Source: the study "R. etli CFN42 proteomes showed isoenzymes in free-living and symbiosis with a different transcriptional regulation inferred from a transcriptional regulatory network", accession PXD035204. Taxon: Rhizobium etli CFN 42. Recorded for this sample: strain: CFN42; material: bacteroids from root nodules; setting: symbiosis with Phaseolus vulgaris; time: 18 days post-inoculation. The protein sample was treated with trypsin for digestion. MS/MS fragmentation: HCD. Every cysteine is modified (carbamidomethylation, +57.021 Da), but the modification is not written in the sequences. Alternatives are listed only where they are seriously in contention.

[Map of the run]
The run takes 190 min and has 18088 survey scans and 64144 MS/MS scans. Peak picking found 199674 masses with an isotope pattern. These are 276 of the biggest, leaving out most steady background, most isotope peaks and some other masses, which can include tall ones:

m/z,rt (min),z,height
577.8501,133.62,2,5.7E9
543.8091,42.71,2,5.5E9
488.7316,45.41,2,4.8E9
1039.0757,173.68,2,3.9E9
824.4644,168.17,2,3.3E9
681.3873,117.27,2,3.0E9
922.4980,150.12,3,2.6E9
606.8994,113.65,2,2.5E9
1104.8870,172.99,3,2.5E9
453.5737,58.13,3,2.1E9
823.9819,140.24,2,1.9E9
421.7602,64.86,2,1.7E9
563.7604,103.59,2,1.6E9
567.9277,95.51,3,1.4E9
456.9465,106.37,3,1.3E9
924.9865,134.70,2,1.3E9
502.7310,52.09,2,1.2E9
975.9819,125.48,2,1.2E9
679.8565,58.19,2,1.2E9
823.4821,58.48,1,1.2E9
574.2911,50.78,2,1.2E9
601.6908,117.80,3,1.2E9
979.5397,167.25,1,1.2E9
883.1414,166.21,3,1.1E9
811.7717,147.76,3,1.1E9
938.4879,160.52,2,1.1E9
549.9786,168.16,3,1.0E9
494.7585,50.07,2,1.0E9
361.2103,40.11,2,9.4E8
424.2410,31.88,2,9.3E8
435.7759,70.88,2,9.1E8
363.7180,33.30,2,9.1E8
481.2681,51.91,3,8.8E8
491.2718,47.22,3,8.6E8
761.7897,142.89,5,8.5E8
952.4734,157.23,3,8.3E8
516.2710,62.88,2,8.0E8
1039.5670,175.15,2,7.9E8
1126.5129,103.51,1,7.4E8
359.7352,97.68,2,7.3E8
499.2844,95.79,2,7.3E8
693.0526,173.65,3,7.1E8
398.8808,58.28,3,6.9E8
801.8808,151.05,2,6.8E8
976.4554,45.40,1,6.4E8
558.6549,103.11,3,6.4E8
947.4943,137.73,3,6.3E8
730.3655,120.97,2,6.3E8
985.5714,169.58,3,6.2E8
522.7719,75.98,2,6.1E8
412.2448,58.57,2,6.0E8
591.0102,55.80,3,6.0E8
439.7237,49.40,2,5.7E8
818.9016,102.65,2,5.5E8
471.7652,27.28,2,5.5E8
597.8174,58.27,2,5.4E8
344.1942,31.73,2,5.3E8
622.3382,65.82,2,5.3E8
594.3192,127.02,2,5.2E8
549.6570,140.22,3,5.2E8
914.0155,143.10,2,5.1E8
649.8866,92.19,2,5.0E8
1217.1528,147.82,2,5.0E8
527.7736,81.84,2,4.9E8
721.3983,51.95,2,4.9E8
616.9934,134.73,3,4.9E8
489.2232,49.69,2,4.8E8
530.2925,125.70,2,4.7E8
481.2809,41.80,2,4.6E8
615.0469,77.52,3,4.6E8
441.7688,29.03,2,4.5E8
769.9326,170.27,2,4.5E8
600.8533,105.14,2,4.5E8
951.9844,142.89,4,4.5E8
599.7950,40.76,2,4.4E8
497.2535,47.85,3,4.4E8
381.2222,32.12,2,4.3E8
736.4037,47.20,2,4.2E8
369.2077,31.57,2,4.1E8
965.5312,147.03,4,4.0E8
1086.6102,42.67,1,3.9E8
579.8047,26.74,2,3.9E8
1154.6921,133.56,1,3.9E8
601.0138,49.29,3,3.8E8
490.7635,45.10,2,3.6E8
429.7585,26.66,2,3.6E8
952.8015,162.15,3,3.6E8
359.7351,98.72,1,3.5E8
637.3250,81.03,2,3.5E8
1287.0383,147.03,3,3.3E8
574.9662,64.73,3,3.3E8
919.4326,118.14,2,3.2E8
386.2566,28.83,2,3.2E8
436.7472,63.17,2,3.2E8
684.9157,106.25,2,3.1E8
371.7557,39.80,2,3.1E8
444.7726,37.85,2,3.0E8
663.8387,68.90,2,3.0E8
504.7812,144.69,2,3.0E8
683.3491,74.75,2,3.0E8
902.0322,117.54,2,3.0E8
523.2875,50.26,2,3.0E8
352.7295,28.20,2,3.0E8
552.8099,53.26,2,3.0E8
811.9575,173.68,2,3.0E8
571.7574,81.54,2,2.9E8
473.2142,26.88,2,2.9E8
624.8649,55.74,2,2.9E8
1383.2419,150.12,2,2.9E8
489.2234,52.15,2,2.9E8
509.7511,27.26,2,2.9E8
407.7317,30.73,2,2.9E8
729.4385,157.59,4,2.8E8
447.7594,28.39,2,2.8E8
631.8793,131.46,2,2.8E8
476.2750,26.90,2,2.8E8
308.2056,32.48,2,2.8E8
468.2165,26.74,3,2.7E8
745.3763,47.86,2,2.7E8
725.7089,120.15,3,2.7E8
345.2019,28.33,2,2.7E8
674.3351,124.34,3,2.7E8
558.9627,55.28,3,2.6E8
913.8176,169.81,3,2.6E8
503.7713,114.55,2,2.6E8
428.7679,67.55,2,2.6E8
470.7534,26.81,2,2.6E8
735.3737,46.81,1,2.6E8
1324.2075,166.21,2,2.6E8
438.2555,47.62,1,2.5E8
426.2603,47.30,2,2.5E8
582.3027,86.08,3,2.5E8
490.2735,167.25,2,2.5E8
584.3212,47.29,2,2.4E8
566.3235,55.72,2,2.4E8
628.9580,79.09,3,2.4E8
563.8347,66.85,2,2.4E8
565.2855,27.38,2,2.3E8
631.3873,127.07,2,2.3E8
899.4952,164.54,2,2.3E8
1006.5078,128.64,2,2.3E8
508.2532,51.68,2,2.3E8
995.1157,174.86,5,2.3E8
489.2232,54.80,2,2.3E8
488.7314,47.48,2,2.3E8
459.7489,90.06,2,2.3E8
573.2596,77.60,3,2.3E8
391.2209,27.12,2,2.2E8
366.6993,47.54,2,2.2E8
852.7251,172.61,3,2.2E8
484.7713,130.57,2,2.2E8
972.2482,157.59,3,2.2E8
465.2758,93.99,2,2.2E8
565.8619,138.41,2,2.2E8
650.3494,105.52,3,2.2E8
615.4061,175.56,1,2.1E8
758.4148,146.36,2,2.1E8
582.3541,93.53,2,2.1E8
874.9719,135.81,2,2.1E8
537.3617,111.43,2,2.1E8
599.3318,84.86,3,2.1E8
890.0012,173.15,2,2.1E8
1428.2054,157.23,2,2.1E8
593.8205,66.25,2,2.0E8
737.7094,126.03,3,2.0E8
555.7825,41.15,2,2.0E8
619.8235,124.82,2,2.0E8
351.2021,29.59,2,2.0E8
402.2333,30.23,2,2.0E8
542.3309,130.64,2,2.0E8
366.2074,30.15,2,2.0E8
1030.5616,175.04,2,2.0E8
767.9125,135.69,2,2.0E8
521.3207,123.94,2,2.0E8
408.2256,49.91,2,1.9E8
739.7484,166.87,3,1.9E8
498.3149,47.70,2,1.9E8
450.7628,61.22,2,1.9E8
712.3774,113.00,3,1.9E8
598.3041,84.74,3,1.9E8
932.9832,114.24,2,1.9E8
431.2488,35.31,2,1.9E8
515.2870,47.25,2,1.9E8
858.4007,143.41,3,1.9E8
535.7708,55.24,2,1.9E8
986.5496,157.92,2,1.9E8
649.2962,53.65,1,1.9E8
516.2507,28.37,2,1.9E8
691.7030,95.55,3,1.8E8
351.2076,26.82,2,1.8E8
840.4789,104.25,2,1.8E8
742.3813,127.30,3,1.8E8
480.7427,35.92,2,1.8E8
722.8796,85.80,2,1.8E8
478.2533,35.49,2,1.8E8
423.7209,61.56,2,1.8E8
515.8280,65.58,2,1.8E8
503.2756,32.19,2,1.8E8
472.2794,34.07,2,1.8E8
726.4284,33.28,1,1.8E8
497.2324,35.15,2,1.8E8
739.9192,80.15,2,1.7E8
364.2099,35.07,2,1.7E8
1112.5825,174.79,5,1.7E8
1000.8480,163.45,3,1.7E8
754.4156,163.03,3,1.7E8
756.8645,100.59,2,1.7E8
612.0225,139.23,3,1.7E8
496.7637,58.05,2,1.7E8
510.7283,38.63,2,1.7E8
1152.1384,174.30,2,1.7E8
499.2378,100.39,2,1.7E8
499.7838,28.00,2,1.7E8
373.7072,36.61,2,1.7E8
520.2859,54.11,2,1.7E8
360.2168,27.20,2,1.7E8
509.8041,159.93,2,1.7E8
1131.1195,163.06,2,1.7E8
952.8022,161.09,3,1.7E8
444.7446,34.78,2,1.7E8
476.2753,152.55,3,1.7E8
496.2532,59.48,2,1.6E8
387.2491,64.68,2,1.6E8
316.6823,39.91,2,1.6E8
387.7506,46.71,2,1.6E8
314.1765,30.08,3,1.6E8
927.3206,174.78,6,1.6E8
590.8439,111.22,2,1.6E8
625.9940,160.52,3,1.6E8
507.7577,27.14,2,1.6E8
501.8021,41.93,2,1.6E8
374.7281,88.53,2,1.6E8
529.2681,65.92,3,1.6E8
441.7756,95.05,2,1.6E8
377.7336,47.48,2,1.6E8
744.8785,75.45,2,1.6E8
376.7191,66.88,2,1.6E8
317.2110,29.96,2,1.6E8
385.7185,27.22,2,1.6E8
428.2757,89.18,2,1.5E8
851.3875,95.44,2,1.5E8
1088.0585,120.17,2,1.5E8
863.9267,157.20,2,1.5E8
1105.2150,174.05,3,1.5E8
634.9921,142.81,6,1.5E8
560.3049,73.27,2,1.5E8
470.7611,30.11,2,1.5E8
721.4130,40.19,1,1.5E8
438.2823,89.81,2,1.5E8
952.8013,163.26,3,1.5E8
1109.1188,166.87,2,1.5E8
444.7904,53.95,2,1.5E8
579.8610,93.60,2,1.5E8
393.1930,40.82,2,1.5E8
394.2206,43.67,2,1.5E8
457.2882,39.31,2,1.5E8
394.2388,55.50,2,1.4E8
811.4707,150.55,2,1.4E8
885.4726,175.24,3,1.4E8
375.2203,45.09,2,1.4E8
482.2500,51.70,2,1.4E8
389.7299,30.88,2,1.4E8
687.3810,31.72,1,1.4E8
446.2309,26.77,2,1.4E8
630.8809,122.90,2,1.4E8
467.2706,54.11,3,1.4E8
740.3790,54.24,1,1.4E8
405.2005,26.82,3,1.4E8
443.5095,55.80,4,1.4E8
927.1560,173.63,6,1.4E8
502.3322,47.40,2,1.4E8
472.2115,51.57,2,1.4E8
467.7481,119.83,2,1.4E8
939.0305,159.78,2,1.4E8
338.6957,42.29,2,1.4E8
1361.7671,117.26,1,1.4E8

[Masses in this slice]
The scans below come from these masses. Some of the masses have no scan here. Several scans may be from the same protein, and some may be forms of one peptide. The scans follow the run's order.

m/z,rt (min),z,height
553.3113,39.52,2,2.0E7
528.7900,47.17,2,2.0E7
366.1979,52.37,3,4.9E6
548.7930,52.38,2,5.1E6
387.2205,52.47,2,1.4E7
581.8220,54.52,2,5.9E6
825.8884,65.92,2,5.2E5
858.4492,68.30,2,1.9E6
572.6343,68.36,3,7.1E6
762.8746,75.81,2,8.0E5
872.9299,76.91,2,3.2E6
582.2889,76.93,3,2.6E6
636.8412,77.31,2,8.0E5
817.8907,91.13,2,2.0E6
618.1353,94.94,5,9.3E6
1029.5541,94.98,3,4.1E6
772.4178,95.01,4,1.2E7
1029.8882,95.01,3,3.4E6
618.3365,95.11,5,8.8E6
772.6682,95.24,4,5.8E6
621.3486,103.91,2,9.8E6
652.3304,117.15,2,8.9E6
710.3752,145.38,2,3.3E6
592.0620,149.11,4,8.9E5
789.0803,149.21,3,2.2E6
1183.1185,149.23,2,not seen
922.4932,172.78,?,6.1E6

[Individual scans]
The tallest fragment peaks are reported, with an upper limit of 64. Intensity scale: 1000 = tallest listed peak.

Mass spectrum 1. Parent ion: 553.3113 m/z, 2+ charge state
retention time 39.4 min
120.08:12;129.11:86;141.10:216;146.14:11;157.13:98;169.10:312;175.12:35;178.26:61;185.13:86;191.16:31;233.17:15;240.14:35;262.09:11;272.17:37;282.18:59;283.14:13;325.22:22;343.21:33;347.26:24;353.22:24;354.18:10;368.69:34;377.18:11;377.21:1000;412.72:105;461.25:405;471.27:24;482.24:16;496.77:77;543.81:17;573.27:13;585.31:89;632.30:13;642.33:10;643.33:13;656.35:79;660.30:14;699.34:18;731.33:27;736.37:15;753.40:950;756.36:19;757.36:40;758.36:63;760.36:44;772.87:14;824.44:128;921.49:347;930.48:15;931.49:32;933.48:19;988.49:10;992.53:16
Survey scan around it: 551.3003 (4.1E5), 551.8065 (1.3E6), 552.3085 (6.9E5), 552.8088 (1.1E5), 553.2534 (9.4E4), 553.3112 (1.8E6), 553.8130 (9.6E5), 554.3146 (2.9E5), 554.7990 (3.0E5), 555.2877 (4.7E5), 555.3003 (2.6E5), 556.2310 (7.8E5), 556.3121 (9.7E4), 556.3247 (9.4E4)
Ranked matches: {"IAPAPANQAPR": "99%"}
Peak assignments:
int. AP-CO: 141.10
a2: 157.13
int. AP: 169.10
y1: 175.12
b2: 185.13
int. APA: 240.14
y2: 272.17
b3: 282.18
int. PAN: 283.14
a4: 325.22
y3: 343.21
b4: 353.22
int. APAN: 354.18
y7-NH3²⁺: 368.69
y7²⁺: 377.21
y8²⁺: 412.72
y9²⁺: 461.25
y4: 471.27
int. PANQA: 482.24
y10²⁺: 496.77
y5: 585.31
y6: 656.35
y7-NH3: 736.37
y7: 753.40
y8: 824.44
y9: 921.49
y10: 992.53

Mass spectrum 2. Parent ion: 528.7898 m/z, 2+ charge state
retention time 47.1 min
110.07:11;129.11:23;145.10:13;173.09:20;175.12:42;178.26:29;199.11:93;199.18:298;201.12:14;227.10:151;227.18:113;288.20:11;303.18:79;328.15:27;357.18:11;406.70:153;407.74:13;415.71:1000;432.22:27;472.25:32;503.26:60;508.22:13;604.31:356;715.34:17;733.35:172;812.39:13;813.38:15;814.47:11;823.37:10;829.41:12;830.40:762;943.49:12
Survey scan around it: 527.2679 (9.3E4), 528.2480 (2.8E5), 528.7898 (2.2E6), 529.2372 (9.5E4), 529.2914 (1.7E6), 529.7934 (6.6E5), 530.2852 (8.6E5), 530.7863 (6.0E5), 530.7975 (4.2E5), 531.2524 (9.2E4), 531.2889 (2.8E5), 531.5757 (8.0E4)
Ranked matches: {"ILPETAEQR": "99%"}
Peak assignments:
int. TA-CO: 145.10
int. TA: 173.09
y1: 175.12
int. PE-CO: 199.11
a2: 199.18
int. PE: 227.10
b2: 227.18
y2: 303.18
int. PET: 328.15
y7-H2O²⁺: 406.70
y7²⁺: 415.71
y3: 432.22
y8²⁺: 472.25
y4: 503.26
y5: 604.31
y6-H2O: 715.34
y6: 733.35
y7-H2O: 812.39
y7-NH3: 813.38
y7: 830.40
y8: 943.49

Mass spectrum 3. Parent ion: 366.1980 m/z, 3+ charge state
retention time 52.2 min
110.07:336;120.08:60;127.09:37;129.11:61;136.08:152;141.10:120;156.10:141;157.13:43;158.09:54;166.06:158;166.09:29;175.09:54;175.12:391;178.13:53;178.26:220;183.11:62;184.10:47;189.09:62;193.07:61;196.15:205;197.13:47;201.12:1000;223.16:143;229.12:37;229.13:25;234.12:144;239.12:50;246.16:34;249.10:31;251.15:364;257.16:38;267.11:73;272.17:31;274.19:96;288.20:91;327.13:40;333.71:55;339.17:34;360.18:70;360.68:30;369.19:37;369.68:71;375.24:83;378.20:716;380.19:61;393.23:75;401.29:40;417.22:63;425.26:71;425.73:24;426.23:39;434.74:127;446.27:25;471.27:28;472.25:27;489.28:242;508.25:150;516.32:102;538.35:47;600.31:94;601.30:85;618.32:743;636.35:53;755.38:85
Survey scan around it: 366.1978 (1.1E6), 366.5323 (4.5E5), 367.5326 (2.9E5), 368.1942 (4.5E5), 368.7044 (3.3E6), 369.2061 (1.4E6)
Ranked matches: {"DILHENTVR": "99%"}
Peak assignments:
H immonium: 110.07
y1-NH3: 158.09
y1: 175.12
a2: 201.12
int. LH-CO: 223.16
b2: 229.12
int. HE-CO: 239.12
int. HE-H2O: 249.10
int. LH: 251.15
y2-NH3: 257.16
int. HE: 267.11
y2: 274.19
y6-H2O²⁺: 369.19
y6-NH3²⁺: 369.68
y3: 375.24
y6²⁺: 378.20
int. LHE: 380.19
y7-H2O²⁺: 425.73
y7-NH3²⁺: 426.23
y7²⁺: 434.74
y4-H2O: 471.27
y4-NH3: 472.25
y4: 489.28
y5-H2O: 600.31
y5-NH3: 601.30
y5: 618.32
y6: 755.38

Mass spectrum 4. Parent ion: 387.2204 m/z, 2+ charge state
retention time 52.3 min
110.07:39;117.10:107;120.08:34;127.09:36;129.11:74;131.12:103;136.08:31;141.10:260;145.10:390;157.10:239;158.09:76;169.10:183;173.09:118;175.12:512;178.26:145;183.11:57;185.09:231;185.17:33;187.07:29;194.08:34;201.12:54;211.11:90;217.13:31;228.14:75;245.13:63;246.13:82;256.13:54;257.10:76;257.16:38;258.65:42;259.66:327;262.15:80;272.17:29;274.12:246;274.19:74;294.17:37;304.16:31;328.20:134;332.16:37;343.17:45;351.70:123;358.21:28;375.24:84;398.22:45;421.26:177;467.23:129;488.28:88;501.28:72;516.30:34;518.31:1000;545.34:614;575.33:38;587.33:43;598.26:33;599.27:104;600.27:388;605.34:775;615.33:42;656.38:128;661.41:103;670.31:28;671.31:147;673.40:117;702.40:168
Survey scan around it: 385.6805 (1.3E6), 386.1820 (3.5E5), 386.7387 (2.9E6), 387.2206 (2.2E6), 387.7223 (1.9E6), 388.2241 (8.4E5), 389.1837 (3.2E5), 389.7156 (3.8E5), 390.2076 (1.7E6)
Ranked matches: {"APSPFVR": "99%"}
Peak assignments:
F immonium: 120.08
a2: 141.10
int. PS-CO: 157.10
y1-NH3: 158.09
b2: 169.10
y1: 175.12
int. PS: 185.09
a3: 228.14
b3: 256.13
y2-NH3: 257.16
y4²⁺: 259.66
y2: 274.19
y5-H2O²⁺: 294.17
int. SPF: 332.16
y6²⁺: 351.70
y3: 421.26
y4-NH3: 501.28
y4: 518.31
y5-H2O: 587.33
y5: 605.34
y6: 702.40

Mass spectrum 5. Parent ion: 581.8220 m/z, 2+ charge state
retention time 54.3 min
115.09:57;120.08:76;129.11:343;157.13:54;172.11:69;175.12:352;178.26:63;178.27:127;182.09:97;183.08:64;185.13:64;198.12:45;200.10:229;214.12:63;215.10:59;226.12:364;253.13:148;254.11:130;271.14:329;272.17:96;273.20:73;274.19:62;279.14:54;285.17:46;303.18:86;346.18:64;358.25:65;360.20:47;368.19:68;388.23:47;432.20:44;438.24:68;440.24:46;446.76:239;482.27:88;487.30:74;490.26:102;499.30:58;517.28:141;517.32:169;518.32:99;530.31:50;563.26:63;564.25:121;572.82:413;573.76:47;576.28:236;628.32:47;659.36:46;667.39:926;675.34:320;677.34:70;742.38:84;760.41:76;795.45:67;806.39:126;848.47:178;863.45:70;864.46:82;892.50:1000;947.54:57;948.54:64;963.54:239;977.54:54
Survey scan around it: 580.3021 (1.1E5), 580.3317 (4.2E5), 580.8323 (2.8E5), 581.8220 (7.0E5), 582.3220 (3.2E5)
Ranked matches: {"QAAPQPANLPR": "99%"}
Peak assignments:
a2: 172.11
y1: 175.12
b2-H2O: 182.09
b2-NH3: 183.08
int. PQ-CO: 198.12
b2: 200.10
int. PQ: 226.12
b3-H2O: 253.13
b3-NH3: 254.11
b3: 271.14
y2: 272.17
b4: 368.19
y8-NH3²⁺: 438.24
y8²⁺: 446.76
y9²⁺: 482.27
y4: 499.30
precursor-H2O²⁺: 572.82
b6-NH3: 576.28
y6: 667.39
y7: 795.45
y8: 892.50
y9: 963.54

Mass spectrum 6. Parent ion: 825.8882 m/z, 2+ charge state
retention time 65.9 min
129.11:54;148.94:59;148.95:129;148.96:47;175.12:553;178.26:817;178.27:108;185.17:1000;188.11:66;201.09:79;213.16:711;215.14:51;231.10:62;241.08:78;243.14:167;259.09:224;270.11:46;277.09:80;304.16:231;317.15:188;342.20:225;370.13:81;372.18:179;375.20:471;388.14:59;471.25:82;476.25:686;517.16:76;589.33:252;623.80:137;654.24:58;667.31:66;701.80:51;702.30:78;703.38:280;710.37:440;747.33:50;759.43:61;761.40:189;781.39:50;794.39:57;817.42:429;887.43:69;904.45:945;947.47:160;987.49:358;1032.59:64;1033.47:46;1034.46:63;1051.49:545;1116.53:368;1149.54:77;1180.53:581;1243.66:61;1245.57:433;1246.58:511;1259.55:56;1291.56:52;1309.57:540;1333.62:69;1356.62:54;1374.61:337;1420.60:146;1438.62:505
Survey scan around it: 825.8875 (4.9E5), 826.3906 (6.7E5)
Ranked matches: {"VLEEEM[+15.9949]SNNLTAER": "99%"}
Peak assignments:
y1: 175.12
a2: 185.17
int. AE: 201.09
b2: 213.16
int. LT: 215.14
int. EE-CO: 231.10
int. EE-H2O: 241.08
int. LE: 243.14
int. EE: 259.09
int. EM[+15.9949]: 277.09
y2: 304.16
b3: 342.20
int. EEE-H2O: 370.13
int. LEE: 372.18
y3: 375.20
int. EEE: 388.14
b4: 471.25
y4: 476.25
y5: 589.33
y6: 703.38
b6: 747.33
y7: 817.42
y8-NH3: 887.43
y8: 904.45
y9-CH4SO: 987.49
y9-H2O: 1033.47
y9-NH3: 1034.46
y9: 1051.49
y10-CH4SO: 1116.53
y10: 1180.53
y11-CH4SO: 1245.57
y11-CH4SO M+1: 1246.58
b11-NH3: 1259.55
y11-H2O: 1291.56
y11: 1309.57
y12-CH4SO: 1374.61
y12-H2O: 1420.60
y12: 1438.62

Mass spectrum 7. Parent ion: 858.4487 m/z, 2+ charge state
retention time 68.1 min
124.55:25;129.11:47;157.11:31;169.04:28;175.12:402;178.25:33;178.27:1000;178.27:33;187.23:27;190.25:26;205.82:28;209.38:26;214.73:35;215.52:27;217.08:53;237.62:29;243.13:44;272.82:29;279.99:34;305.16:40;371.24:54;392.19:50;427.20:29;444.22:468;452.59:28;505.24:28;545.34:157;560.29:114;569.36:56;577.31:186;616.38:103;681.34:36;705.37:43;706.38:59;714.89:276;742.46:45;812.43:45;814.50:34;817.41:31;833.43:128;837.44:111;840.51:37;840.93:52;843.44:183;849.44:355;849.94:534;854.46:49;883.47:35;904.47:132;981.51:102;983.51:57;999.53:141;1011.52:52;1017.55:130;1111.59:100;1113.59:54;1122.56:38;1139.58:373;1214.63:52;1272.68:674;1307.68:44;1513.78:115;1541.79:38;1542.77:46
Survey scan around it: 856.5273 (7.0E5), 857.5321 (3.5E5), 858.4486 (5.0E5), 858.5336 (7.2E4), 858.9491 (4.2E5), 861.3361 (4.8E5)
Ranked matches: {"ASERPSALAGAQPASFR": "99%"}
Peak assignments:
y1-H2O: 157.11
y1: 175.12
int. SE: 217.08
y2-NH3: 305.16
y3-NH3: 392.19
b4-NH3: 427.20
b4: 444.22
y5-NH3: 560.29
y5: 577.31
y6: 705.37
y14-NH3²⁺: 706.38
y14²⁺: 714.89
b8: 812.43
y8: 833.43
precursor-H2O²⁺: 849.44
precursor-H2O²⁺ M+1: 849.94
b9: 883.47
y9: 904.47
b11: 1011.52
y10: 1017.55
a12: 1111.59
b12-NH3: 1122.56
b12: 1139.58
y13: 1272.68
b14: 1307.68
a16: 1513.78
b16: 1541.79

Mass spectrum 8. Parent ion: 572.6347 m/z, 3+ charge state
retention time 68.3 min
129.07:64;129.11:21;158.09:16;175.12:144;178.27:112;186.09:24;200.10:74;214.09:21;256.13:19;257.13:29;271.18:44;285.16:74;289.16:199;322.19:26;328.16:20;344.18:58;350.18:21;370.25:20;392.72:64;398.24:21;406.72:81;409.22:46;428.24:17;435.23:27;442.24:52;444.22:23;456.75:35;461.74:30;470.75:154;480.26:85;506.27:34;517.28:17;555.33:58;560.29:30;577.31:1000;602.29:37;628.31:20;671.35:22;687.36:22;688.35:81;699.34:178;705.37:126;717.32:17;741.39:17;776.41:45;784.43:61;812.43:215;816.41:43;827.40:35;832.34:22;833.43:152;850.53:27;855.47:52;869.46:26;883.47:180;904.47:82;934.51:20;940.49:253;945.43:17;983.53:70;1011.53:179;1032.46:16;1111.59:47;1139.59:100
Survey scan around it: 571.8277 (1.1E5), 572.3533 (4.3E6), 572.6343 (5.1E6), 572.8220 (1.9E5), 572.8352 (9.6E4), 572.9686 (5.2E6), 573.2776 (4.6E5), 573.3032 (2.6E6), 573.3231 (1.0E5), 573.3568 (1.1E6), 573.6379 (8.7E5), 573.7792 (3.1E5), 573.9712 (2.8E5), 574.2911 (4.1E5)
The same neutral mass as scan 7, at another charge and at about the same time. Shared peaks include that scan's b9, b11, b12, y1, y5, y6, y8 and y9.
Ranked matches: {"ASERPSALAGAQPASFR": "99%"}
Peak assignments:
int. AG: 129.07
y1-NH3: 158.09
y1: 175.12
int. AQ: 200.10
int. PSA: 256.13
int. GAQ: 257.13
y5²⁺: 289.16
y2: 322.19
int. AGAQ: 328.16
y6-H2O²⁺: 344.18
b7²⁺: 350.18
b8²⁺: 406.72
y3: 409.22
b9²⁺: 442.24
b4: 444.22
b10-H2O²⁺: 461.74
b10²⁺: 470.75
y4: 480.26
b11²⁺: 506.27
y5-NH3: 560.29
y5: 577.31
b6: 628.31
a7: 671.35
y6-H2O: 687.36
y6-NH3: 688.35
b7: 699.34
y6: 705.37
y7: 776.41
a8: 784.43
b8: 812.43
y8-NH3: 816.41
y8: 833.43
a9: 855.47
b9: 883.47
y9: 904.47
b10: 940.49
a11: 983.53
b11: 1011.53
a12: 1111.59
b12: 1139.59

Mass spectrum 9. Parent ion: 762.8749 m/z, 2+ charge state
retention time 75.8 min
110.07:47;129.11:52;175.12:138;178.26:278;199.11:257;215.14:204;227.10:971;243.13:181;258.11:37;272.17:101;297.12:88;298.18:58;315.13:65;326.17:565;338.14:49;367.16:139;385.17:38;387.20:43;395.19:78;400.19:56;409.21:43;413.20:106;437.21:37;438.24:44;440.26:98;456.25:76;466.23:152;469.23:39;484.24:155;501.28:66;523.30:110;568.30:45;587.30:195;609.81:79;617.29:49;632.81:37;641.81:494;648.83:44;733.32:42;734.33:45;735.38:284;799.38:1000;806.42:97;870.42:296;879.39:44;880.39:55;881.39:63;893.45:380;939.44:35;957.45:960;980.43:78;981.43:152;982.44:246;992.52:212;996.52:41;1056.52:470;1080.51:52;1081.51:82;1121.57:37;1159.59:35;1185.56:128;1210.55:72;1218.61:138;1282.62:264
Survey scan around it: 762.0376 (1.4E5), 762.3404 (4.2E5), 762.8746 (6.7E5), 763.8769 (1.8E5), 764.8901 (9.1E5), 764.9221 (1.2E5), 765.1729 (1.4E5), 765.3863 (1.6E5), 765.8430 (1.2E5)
Ranked matches: {"IEPEVSAPDM[+15.9949]PAPR": "99%"}
Peak assignments:
y1: 175.12
int. EP-CO: 199.11
a2: 215.14
int. EP: 227.10
b2: 243.13
y2: 272.17
int. PEV: 326.17
y7²⁺: 400.19
int. PEVS: 413.20
y4: 440.26
b4: 469.23
int. PEVSA: 484.24
y5-CH4SO: 523.30
b5: 568.30
y5: 587.30
y12-CH4SO²⁺: 609.81
y12-H2O²⁺: 632.81
y12²⁺: 641.81
y7-CH4SO: 735.38
y7: 799.38
y8-CH4SO: 806.42
y8: 870.42
y9-CH4SO: 893.45
y9-H2O: 939.44
y9: 957.45
y10-CH4SO: 992.52
y10: 1056.52
y11-CH4SO: 1121.57
y11: 1185.56
y12-CH4SO: 1218.61
y12: 1282.62

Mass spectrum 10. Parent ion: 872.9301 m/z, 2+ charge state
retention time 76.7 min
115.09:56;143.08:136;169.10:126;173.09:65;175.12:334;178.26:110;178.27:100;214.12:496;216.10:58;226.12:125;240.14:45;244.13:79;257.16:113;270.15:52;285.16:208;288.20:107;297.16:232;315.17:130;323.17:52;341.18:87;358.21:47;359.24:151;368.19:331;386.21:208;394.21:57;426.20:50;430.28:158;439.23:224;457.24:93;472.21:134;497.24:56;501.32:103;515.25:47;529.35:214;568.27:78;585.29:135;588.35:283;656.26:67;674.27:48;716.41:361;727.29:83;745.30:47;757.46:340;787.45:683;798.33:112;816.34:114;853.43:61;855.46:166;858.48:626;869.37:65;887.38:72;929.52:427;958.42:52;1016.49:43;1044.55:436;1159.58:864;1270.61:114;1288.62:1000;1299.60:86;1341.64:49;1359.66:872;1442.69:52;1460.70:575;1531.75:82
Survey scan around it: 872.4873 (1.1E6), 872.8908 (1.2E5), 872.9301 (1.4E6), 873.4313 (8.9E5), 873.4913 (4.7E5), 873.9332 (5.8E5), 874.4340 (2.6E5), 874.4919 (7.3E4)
Ranked matches: {"AAAATAEDDAAAQSAAAIR": "99%"}
Peak assignments:
a2: 115.09
b2: 143.08
int. AT: 173.09
y1: 175.12
b3: 214.12
int. QS: 216.10
int. AAT-H2O: 226.12
int. AAT: 244.13
a4: 257.16
b4: 285.16
y2: 288.20
int. AAAT: 315.17
a5: 358.21
y3: 359.24
b5-H2O: 368.19
b5: 386.21
y4: 430.28
b6-H2O: 439.23
b6: 457.24
y5: 501.32
b7-H2O: 568.27
y6: 588.35
y7: 716.41
y8: 787.45
b9-H2O: 798.33
b9: 816.34
y9: 858.48
b10-H2O: 869.37
b10: 887.38
y10: 929.52
b11: 958.42
y11: 1044.55
y12: 1159.58
y13-H2O: 1270.61
y13: 1288.62
y14-H2O: 1341.64
y14: 1359.66
y15-H2O: 1442.69
y15: 1460.70
y16: 1531.75

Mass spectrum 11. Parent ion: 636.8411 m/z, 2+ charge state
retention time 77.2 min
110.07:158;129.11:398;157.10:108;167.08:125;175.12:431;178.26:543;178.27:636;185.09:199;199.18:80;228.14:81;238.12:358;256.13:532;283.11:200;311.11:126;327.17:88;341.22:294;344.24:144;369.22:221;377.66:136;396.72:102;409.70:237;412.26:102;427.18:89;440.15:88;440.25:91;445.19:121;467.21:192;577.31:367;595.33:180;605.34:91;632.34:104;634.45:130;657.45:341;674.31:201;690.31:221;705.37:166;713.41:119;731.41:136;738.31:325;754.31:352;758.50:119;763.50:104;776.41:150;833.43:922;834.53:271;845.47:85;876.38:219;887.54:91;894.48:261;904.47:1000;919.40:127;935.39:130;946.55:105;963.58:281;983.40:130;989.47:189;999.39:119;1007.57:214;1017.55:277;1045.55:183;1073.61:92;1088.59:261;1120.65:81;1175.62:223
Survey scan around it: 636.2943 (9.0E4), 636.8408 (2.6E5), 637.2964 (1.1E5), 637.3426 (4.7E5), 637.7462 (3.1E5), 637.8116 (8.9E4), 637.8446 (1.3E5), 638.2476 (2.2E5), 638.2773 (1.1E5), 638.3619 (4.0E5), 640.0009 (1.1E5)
Relative to scan 8, the neutral mass is about 443.21 Da lighter. Shared peaks include that scan's y1, y5, y6, y7, y8 and y9. Shifted by that mass: that scan's b6 to 185.09 (b2 here), b7 to 256.13 (b3 here), b8 to 369.22 (b4 here), b9 to 440.25 (b5 here).
Ranked matches: {"PSALAGAQPASFR": "99%"}
Peak assignments:
a2: 157.10
b2-H2O: 167.08
y1: 175.12
b2: 185.09
a3: 228.14
b3-H2O: 238.12
b3: 256.13
a4: 341.22
b4: 369.22
a5: 412.26
b5: 440.25
y5: 577.31
y6: 705.37
y7: 776.41
y8: 833.43
y9: 904.47
y10: 1017.55
y11: 1088.59
y12: 1175.62

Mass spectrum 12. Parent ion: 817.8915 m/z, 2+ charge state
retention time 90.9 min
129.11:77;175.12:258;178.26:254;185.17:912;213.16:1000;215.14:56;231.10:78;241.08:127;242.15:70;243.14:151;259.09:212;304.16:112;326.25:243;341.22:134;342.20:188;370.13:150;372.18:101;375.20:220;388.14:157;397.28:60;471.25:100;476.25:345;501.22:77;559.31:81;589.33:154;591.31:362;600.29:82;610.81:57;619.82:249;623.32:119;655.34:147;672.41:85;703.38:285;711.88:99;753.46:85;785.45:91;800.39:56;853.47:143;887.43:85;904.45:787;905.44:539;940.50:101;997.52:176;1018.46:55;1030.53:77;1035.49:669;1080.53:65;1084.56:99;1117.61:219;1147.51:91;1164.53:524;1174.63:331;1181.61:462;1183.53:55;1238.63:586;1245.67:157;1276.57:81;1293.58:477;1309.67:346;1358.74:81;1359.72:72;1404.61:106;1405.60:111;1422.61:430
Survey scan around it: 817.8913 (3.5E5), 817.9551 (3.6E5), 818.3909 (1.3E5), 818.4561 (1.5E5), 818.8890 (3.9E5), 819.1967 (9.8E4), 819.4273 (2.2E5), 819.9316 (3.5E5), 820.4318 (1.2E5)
Against scan 6, this peptide measures about 15.99 Da lighter. Recurring here: scan 6's b4, y1, y2, y3, y4, y5, y6 and y8. Shifted by that mass: that scan's y9 to 1035.49, y10 to 1164.53, y11 to 1293.58.
Ranked matches: {"VLEEEMSNNLTAER": "99%"}
Peak assignments:
y1: 175.12
a2: 185.17
b2: 213.16
int. LT: 215.14
int. EE-CO: 231.10
int. EE-H2O: 241.08
int. LE: 243.14
int. EE: 259.09
y2: 304.16
b3: 342.20
int. EEE-H2O: 370.13
int. LEE: 372.18
y3: 375.20
int. EEE: 388.14
b4: 471.25
y4: 476.25
int. LEEE: 501.22
y5: 589.33
b5: 600.29
y6: 703.38
y7-NH3: 800.39
y8-NH3: 887.43
y8: 904.45
y9-NH3: 1018.46
y9: 1035.49
y10-NH3: 1147.51
y10: 1164.53
y11: 1293.58
y12-H2O: 1404.61
y12-NH3: 1405.60

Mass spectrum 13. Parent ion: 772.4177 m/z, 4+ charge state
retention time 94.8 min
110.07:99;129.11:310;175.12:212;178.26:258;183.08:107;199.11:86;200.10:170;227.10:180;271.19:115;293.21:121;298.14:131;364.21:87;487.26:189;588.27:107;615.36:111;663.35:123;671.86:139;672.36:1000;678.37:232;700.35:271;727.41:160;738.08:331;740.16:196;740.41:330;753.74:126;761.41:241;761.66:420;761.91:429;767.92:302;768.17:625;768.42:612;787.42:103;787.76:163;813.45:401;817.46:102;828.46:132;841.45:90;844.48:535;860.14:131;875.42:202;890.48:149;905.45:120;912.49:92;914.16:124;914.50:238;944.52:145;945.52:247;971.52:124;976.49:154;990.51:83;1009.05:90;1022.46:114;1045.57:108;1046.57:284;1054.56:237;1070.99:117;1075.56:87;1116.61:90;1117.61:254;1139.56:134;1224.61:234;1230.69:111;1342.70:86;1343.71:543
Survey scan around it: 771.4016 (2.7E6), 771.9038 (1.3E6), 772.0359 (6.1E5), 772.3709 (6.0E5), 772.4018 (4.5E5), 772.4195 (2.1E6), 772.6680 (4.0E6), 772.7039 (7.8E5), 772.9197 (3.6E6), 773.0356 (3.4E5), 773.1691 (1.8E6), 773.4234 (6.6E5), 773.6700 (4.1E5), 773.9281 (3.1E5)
Ranked matches: {"ESLYRPEPAAERPIAVPRPETPPVSTAR": "90%"}
Peak assignments:
y1: 175.12
int. EPA: 298.14
y7²⁺: 364.21
y17³⁺: 615.36
b18³⁺: 678.37
b12²⁺: 700.35
y7: 727.41
y21³⁺: 738.08
y27⁴⁺: 740.16
y27⁴⁺ M+1: 740.41
b20³⁺: 753.74
precursor-H2O⁴⁺: 767.92
precursor-NH3⁴⁺: 768.17
precursor-NH3⁴⁺ M+1: 768.42
b21³⁺: 787.42
b21³⁺ M+1: 787.76
y23³⁺: 813.45
y8: 828.46
y16²⁺: 844.48
b16²⁺: 890.48
b25³⁺: 914.16
b25³⁺ M+1: 914.50
b27³⁺: 971.52
y10: 1054.56
Probable second peptide in the scan: AQPEATGADAISLAAR (2+, m/z 771.40): b2 200.10, y10 944.52, y11 1045.57, y12 1116.61, y14 1342.70

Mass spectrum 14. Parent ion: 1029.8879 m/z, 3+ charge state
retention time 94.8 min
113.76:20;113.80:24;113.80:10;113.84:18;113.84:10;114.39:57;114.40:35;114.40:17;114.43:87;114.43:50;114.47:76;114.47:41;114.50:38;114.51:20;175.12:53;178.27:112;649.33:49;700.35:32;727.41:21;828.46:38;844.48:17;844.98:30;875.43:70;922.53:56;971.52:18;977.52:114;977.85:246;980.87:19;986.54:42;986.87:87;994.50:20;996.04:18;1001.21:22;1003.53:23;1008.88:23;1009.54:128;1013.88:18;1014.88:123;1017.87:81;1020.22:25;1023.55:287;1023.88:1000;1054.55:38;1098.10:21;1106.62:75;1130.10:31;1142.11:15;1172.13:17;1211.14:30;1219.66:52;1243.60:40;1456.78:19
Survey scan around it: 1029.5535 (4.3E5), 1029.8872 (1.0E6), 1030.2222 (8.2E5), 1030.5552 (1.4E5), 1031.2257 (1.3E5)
Ranked matches: {"ESLYRPEPAAERPIAVPRPETPPVSTAR isolated at M+1": "90%"}
Peak assignments:
y1: 175.12
b5: 649.33
b12²⁺: 700.35
y7: 727.41
y8: 828.46
y16²⁺: 844.48
y16²⁺ M+1: 844.98
b7: 875.43
y17²⁺: 922.53
y27³⁺: 986.54
y27³⁺ M+1: 986.87
precursor-H2O³⁺: 1023.55
precursor-NH3³⁺: 1023.88
y10: 1054.55
y21-NH3²⁺: 1098.10
y21²⁺: 1106.62
b20²⁺: 1130.10
b21-NH3²⁺: 1172.13
y23-NH3²⁺: 1211.14
y23²⁺: 1219.66
b11: 1243.60
b27²⁺: 1456.78

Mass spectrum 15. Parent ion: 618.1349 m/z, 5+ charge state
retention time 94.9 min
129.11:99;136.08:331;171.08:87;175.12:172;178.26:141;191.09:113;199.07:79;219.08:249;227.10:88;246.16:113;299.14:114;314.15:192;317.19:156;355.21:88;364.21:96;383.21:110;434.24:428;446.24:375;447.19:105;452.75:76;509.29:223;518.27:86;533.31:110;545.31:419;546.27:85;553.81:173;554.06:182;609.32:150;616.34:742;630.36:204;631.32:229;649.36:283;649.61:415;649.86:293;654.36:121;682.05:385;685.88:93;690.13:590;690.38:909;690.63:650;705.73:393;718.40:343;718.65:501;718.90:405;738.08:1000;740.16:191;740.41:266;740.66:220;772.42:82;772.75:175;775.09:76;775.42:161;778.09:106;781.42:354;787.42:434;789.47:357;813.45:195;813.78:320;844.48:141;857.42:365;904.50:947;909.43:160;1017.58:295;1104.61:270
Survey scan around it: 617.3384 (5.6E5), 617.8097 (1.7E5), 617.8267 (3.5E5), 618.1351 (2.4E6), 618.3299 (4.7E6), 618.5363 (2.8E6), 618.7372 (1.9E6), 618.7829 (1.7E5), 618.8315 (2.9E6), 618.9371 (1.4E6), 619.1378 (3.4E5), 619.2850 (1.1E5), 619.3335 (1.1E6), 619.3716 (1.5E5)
Same neutral mass as scan 13, at another charge and at about the same time. Recurring here: that scan's b21³⁺, y1, y7²⁺, y16²⁺, y21³⁺ and y23³⁺.
Ranked matches: {"ESLYRPEPAAERPIAVPRPETPPVSTAR": "90%"}
Peak assignments:
Y immonium: 136.08
y1: 175.12
b2-H2O: 199.07
y2: 246.16
y7²⁺: 364.21
int. RPE: 383.21
y4: 434.24
y5: 533.31
int. YRPE: 546.27
y6: 630.36
b5-H2O: 631.32
y12²⁺: 654.36
y19³⁺: 682.05
y20³⁺: 705.73
y21³⁺: 738.08
precursor⁴⁺: 772.42
b21³⁺: 787.42
y23³⁺: 813.45
y23³⁺ M+1: 813.78
y16²⁺: 844.48
b7-H2O: 857.42

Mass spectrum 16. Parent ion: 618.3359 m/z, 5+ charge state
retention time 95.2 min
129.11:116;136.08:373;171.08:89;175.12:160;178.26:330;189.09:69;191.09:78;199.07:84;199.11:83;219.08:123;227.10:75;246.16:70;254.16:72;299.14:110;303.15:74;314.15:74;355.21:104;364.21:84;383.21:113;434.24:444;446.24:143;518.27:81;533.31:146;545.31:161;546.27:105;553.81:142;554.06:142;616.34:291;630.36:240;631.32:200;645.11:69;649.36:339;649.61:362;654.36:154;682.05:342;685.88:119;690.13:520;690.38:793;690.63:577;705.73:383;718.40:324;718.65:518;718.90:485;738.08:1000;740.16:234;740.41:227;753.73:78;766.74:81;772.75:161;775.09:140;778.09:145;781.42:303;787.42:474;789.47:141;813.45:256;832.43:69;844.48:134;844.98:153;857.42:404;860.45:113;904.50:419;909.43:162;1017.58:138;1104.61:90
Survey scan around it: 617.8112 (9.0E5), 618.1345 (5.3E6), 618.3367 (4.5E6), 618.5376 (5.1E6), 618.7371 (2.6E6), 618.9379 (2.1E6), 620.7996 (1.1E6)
Ranked matches: {"ESLYRPEPAAERPIAVPRPETPPVSTAR isolated at M+1": "90%"}
Peak assignments:
Y immonium: 136.08
y1: 175.12
a2: 189.09
b2-H2O: 199.07
y2: 246.16
y7²⁺: 364.21
int. RPE: 383.21
y4: 434.24
y5: 533.31
int. YRPE: 546.27
y6: 630.36
b5-H2O: 631.32
y12²⁺: 654.36
y19³⁺: 682.05
y20³⁺: 705.73
y21³⁺: 738.08
b20³⁺: 753.73
b21³⁺: 787.42
y23³⁺: 813.45
b15-NH3²⁺: 832.43
y16²⁺: 844.48
y16²⁺ M+1: 844.98
b7-H2O: 857.42

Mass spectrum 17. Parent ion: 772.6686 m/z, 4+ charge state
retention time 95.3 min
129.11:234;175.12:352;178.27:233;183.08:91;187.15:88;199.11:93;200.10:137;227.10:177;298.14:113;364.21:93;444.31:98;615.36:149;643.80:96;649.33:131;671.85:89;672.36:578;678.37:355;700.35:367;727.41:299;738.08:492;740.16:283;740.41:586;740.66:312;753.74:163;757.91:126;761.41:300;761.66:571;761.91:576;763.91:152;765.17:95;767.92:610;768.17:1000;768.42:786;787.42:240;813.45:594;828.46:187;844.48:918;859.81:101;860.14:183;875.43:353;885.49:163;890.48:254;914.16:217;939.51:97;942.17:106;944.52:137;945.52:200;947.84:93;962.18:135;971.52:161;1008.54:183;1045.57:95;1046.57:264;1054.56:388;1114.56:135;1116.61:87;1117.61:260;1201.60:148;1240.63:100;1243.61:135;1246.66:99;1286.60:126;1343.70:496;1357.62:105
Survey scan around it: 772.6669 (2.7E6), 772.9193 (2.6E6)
Ranked matches: {"ESLYRPEPAAERPIAVPRPETPPVSTAR isolated at M+1": "90%"}
Peak assignments:
y1: 175.12
int. TP: 199.11
int. PE: 227.10
int. EPA: 298.14
y7²⁺: 364.21
y17³⁺: 615.36
b5: 649.33
b18³⁺: 678.37
b12²⁺: 700.35
y7: 727.41
y21³⁺: 738.08
y27⁴⁺: 740.16
y27⁴⁺ M+1: 740.41
y27⁴⁺ M+2: 740.66
b20³⁺: 753.74
precursor-H2O⁴⁺: 767.92
precursor-NH3⁴⁺: 768.17
precursor-NH3⁴⁺ M+1: 768.42
b21³⁺: 787.42
y23³⁺: 813.45
y8: 828.46
y16²⁺: 844.48
b7: 875.43
b16²⁺: 890.48
b25³⁺: 914.16
b26³⁺: 947.84
b27³⁺: 971.52
b18-NH3²⁺: 1008.54
y10: 1054.56
b10: 1114.56
b11: 1243.61

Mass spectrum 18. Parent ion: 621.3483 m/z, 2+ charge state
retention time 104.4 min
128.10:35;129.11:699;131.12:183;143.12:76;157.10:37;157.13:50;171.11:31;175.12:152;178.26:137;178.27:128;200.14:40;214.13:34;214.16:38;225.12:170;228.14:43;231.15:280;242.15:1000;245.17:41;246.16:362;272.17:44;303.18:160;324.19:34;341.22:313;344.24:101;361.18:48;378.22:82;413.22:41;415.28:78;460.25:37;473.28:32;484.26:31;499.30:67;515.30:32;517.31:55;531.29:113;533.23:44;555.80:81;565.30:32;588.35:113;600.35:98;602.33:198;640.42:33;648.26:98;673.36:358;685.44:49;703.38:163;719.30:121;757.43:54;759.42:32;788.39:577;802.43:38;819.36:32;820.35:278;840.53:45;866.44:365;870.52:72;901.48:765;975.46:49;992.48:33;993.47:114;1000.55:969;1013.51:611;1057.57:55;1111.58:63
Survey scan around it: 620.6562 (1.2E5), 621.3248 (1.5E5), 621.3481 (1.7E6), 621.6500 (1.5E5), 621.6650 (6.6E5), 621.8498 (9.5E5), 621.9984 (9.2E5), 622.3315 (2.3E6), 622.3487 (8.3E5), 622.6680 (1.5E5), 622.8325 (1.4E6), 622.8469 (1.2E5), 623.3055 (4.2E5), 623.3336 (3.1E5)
Ranked matches: {"LQVLDAAAVDAR": "99%"}
Peak assignments:
int. AV-CO: 143.12
int. AV: 171.11
y1: 175.12
int. QV-CO: 200.14
a2: 214.16
b2-NH3: 225.12
int. QV: 228.14
b2: 242.15
y2: 246.16
b3-NH3: 324.19
b3: 341.22
y3: 361.18
y4: 460.25
y5: 531.29
y11-H2O²⁺: 555.80
y6: 602.33
y7: 673.36
y8: 788.39
y9: 901.48
y10: 1000.55
y11-NH3: 1111.58

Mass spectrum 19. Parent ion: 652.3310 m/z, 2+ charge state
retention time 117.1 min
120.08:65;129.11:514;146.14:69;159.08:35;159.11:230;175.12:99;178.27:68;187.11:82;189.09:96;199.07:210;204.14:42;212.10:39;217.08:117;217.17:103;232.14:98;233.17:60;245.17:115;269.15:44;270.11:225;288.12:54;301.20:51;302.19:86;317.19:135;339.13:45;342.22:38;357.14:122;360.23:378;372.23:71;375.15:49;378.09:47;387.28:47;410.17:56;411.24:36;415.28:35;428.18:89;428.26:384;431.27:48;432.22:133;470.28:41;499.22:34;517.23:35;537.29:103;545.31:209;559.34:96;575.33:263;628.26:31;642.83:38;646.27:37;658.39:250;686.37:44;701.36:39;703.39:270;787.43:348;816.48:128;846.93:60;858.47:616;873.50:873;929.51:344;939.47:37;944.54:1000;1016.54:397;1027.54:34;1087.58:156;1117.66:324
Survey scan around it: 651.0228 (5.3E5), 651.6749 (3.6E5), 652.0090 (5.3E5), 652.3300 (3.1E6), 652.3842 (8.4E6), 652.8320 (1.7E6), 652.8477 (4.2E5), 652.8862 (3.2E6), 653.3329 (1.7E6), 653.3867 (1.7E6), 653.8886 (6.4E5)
Ranked matches: {"DTASAAEILDAAR": "99%"}
Peak assignments:
y1: 175.12
a2: 189.09
b2-H2O: 199.07
b2: 217.08
b3-H2O: 270.11
b3: 288.12
y3: 317.19
b4-H2O: 357.14
b4: 375.15
b5-H2O: 428.18
y4: 432.22
b6-H2O: 499.22
b6: 517.23
y5: 545.31
b7-H2O: 628.26
b7: 646.27
y6: 658.39
y7: 787.43
y8: 858.47
y9: 929.51
y10: 1016.54
y11: 1087.58

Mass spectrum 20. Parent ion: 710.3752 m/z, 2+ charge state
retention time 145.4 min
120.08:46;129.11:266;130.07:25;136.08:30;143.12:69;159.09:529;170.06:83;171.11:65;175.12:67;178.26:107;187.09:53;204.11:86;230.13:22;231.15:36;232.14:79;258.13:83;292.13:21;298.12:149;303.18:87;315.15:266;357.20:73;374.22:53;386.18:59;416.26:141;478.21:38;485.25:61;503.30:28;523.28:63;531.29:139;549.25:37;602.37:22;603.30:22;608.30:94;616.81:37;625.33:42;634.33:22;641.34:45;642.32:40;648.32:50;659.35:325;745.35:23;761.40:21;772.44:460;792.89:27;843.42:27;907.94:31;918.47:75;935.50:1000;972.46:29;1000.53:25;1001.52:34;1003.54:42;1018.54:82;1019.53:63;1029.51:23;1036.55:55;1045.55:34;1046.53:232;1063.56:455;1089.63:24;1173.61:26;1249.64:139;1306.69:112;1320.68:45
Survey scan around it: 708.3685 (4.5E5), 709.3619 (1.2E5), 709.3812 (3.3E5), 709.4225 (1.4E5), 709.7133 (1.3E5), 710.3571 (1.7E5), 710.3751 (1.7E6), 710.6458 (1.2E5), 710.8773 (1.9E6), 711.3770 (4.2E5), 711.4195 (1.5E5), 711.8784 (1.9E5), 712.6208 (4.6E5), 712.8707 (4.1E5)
Ranked matches: {"VAWQYIQDLAGR": "99%"}
Peak assignments:
Y immonium: 136.08
a2: 143.12
W immonium: 159.09
b2: 171.11
y1: 175.12
int. AW-CO: 230.13
y2: 232.14
int. AW: 258.13
int. QY: 292.13
y3: 303.18
int. WQ: 315.15
b3: 357.20
int. AWQ: 386.18
y4: 416.26
int. WQY: 478.21
b4: 485.25
y9-H2O²⁺: 523.28
y5: 531.29
int. AWQY: 549.25
y10-NH3²⁺: 616.81
y10²⁺: 625.33
y6-H2O: 641.34
y6-NH3: 642.32
b5: 648.32
y6: 659.35
b6: 761.40
y7: 772.44
y8-NH3: 918.47
y8: 935.50
y9-H2O: 1045.55
y9-NH3: 1046.53
y9: 1063.56
y10: 1249.64
y11: 1320.68

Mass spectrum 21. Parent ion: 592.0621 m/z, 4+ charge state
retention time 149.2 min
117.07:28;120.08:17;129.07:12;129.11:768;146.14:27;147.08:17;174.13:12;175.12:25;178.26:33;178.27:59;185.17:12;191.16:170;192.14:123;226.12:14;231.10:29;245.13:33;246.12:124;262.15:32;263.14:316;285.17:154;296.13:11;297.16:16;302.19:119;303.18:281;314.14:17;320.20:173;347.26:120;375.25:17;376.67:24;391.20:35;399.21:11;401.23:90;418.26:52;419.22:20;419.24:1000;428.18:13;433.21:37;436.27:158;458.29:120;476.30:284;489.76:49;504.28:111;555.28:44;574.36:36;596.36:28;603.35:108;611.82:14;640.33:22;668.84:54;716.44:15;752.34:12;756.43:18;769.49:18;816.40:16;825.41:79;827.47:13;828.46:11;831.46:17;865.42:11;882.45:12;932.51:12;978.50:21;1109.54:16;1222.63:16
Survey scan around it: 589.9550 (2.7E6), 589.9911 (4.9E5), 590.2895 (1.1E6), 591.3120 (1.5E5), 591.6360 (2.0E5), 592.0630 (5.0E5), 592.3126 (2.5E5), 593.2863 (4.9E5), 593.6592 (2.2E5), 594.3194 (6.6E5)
Ranked matches: {"RDDVEHLIMIGGPTDIVIESR": "99%"}
Peak assignments:
y1: 175.12
y2: 262.15
int. PTD-H2O: 296.13
int. PTD: 314.14
b6²⁺: 376.67
y3: 391.20
b7²⁺: 433.21
b8²⁺: 489.76
y4: 504.28
b9²⁺: 555.28
y5: 603.35
b10²⁺: 611.82
b11²⁺: 640.33
b12²⁺: 668.84
y6: 716.44
b6: 752.34
b15-H2O²⁺: 816.40
b15²⁺: 825.41
y7: 831.46
b7: 865.42
y8: 932.51
b8: 978.50
b9: 1109.54
b10: 1222.63

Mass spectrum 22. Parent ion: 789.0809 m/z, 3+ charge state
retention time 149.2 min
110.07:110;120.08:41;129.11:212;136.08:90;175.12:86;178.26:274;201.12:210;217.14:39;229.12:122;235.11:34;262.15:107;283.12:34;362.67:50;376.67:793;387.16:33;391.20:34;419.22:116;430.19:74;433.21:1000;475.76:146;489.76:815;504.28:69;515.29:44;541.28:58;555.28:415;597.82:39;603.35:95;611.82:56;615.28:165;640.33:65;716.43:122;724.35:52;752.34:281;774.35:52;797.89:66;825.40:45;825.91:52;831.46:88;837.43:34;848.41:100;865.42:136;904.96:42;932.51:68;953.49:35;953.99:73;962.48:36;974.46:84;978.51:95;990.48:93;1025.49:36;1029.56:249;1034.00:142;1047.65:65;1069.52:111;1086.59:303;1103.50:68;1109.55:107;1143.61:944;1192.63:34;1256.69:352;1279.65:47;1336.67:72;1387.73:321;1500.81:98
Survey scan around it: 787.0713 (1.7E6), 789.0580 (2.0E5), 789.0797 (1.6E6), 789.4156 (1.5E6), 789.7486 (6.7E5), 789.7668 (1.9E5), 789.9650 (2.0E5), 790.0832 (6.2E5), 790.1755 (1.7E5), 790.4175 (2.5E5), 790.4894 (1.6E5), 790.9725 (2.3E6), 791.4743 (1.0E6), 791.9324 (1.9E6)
The same neutral mass as scan 21, at another charge and at about the same time. The peaks in common include scan 21's y1, y2, y3, y4, y5, y6, y7 and y8.
Ranked matches: {"RDDVEHLIMIGGPTDIVIESR": "99%"}
Peak assignments:
H immonium: 110.07
y1: 175.12
int. VE-CO: 201.12
int. VE: 229.12
b4-NH3²⁺: 235.11
y2: 262.15
b6²⁺: 376.67
b3: 387.16
y3: 391.20
b7²⁺: 433.21
b8²⁺: 489.76
y4: 504.28
y9²⁺: 515.29
b9²⁺: 555.28
y5: 603.35
b10²⁺: 611.82
b5: 615.28
b11²⁺: 640.33
y6: 716.43
b6: 752.34
b15²⁺: 825.40
b15²⁺ M+1: 825.91
y7: 831.46
a7: 837.43
b7: 865.42
y8: 932.51
b8: 978.51
y9: 1029.56
y10: 1086.59
b9: 1109.55
y11: 1143.61
y12: 1256.69
b11: 1279.65
b12: 1336.67
y13: 1387.73
y14: 1500.81

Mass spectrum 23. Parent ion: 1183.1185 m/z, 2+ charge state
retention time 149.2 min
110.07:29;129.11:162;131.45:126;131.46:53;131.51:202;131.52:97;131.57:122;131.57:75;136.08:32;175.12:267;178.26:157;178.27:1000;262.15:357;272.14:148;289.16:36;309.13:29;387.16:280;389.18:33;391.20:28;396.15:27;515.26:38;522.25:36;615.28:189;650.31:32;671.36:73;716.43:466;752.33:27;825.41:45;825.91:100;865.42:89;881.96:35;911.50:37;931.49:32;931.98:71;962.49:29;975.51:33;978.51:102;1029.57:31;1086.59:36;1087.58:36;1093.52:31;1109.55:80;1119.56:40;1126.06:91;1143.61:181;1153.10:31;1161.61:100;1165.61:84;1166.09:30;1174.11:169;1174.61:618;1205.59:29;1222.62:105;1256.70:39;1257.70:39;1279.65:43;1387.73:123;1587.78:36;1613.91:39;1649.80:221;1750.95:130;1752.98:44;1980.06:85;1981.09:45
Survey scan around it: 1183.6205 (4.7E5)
Same neutral mass as scan 22, at another charge and at about the same time. Shared peaks include scan 22's y2, y3, y6, y9, y10, y11, y12 and y13.
Ranked matches: {"RDDVEHLIMIGGPTDIVIESR": "99%"}
Peak assignments:
H immonium: 110.07
y1: 175.12
y2: 262.15
b2: 272.14
b3: 387.16
y3: 391.20
b5: 615.28
y6: 716.43
b6: 752.33
b15²⁺: 825.41
b7: 865.42
b16²⁺: 881.96
b17²⁺: 931.49
y17-NH3²⁺: 931.98
b8: 978.51
y9: 1029.57
y10: 1086.59
b9: 1109.55
y11: 1143.61
precursor-H2O²⁺: 1174.11
precursor-NH3²⁺: 1174.61
b10-NH3: 1205.59
b10: 1222.62
y12: 1256.70
y12 M+1: 1257.70
b11: 1279.65
y13: 1387.73
y15: 1613.91
b15: 1649.80
y16: 1750.95

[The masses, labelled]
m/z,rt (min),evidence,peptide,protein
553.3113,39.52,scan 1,IAPAPANQAPR,Hypothetical conserved protein (Q2K7S9)
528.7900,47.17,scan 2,ILPETAEQR,Hypothetical conserved protein (Q2K7S9)
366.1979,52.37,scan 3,DILHENTVR,Hypothetical conserved protein (Q2K963)
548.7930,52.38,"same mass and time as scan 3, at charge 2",DILHENTVR,Hypothetical conserved protein (Q2K963)
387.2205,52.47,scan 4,APSPFVR,Hypothetical conserved protein (Q2K7S9)
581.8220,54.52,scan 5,QAAPQPANLPR,Hypothetical conserved protein (Q2K7S9)
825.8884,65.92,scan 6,VLEEEM[+15.9949]SNNLTAER,Hypothetical conserved protein (Q2K7S9)
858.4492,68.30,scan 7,ASERPSALAGAQPASFR,Hypothetical conserved protein (Q2K7S9)
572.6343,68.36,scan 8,ASERPSALAGAQPASFR,Hypothetical conserved protein (Q2K7S9)
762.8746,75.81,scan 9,IEPEVSAPDM[+15.9949]PAPR,Hypothetical conserved protein (Q2K7S9)
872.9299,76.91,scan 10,AAAATAEDDAAAQSAAAIR,Hypothetical conserved protein (Q2K7S9)
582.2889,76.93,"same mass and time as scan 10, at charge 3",AAAATAEDDAAAQSAAAIR,Hypothetical conserved protein (Q2K7S9)
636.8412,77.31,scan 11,PSALAGAQPASFR,Hypothetical conserved protein (Q2K7S9)
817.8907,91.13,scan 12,VLEEEMSNNLTAER,Hypothetical conserved protein (Q2K7S9)
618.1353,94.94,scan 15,ESLYRPEPAAERPIAVPRPETPPVSTAR,Hypothetical conserved protein (Q2K7S9)
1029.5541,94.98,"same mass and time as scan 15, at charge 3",ESLYRPEPAAERPIAVPRPETPPVSTAR,Hypothetical conserved protein (Q2K7S9)
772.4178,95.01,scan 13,ESLYRPEPAAERPIAVPRPETPPVSTAR,Hypothetical conserved protein (Q2K7S9)
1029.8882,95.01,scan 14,ESLYRPEPAAERPIAVPRPETPPVSTAR isolated at M+1,Hypothetical conserved protein (Q2K7S9)
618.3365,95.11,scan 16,ESLYRPEPAAERPIAVPRPETPPVSTAR isolated at M+1,Hypothetical conserved protein (Q2K7S9)
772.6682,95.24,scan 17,ESLYRPEPAAERPIAVPRPETPPVSTAR isolated at M+1,Hypothetical conserved protein (Q2K7S9)
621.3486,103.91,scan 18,LQVLDAAAVDAR,Hypothetical conserved protein (Q2K7S9)
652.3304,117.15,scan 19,DTASAAEILDAAR,Hypothetical conserved protein (Q2K7S9)
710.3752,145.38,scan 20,VAWQYIQDLAGR,Hypothetical conserved protein (Q2K963)
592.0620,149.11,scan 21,RDDVEHLIMIGGPTDIVIESR,Hypothetical conserved protein (Q2K7S9)
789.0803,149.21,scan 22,RDDVEHLIMIGGPTDIVIESR,Hypothetical conserved protein (Q2K7S9)
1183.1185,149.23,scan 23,RDDVEHLIMIGGPTDIVIESR,Hypothetical conserved protein (Q2K7S9)
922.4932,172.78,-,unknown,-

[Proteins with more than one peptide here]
- Scans 1, 2, 4, 5, 6, 7, 8, 9, 10, 11, 12, 13, 14, 15, 16, 17, 18, 19, 21, 22 and 23: 13 peptides of Hypothetical conserved protein (RHE_CH02327, Q2K7S9). These scans cover residues 38-44, 53-64, 72-129, 198-227, 236-268 and 274-309 of its 341 residues.
- Scans 3 and 20: 2 peptides of Hypothetical conserved protein (RHE_CH01830, Q2K963). These scans cover residues 70-78 and 271-282 of its 290 residues.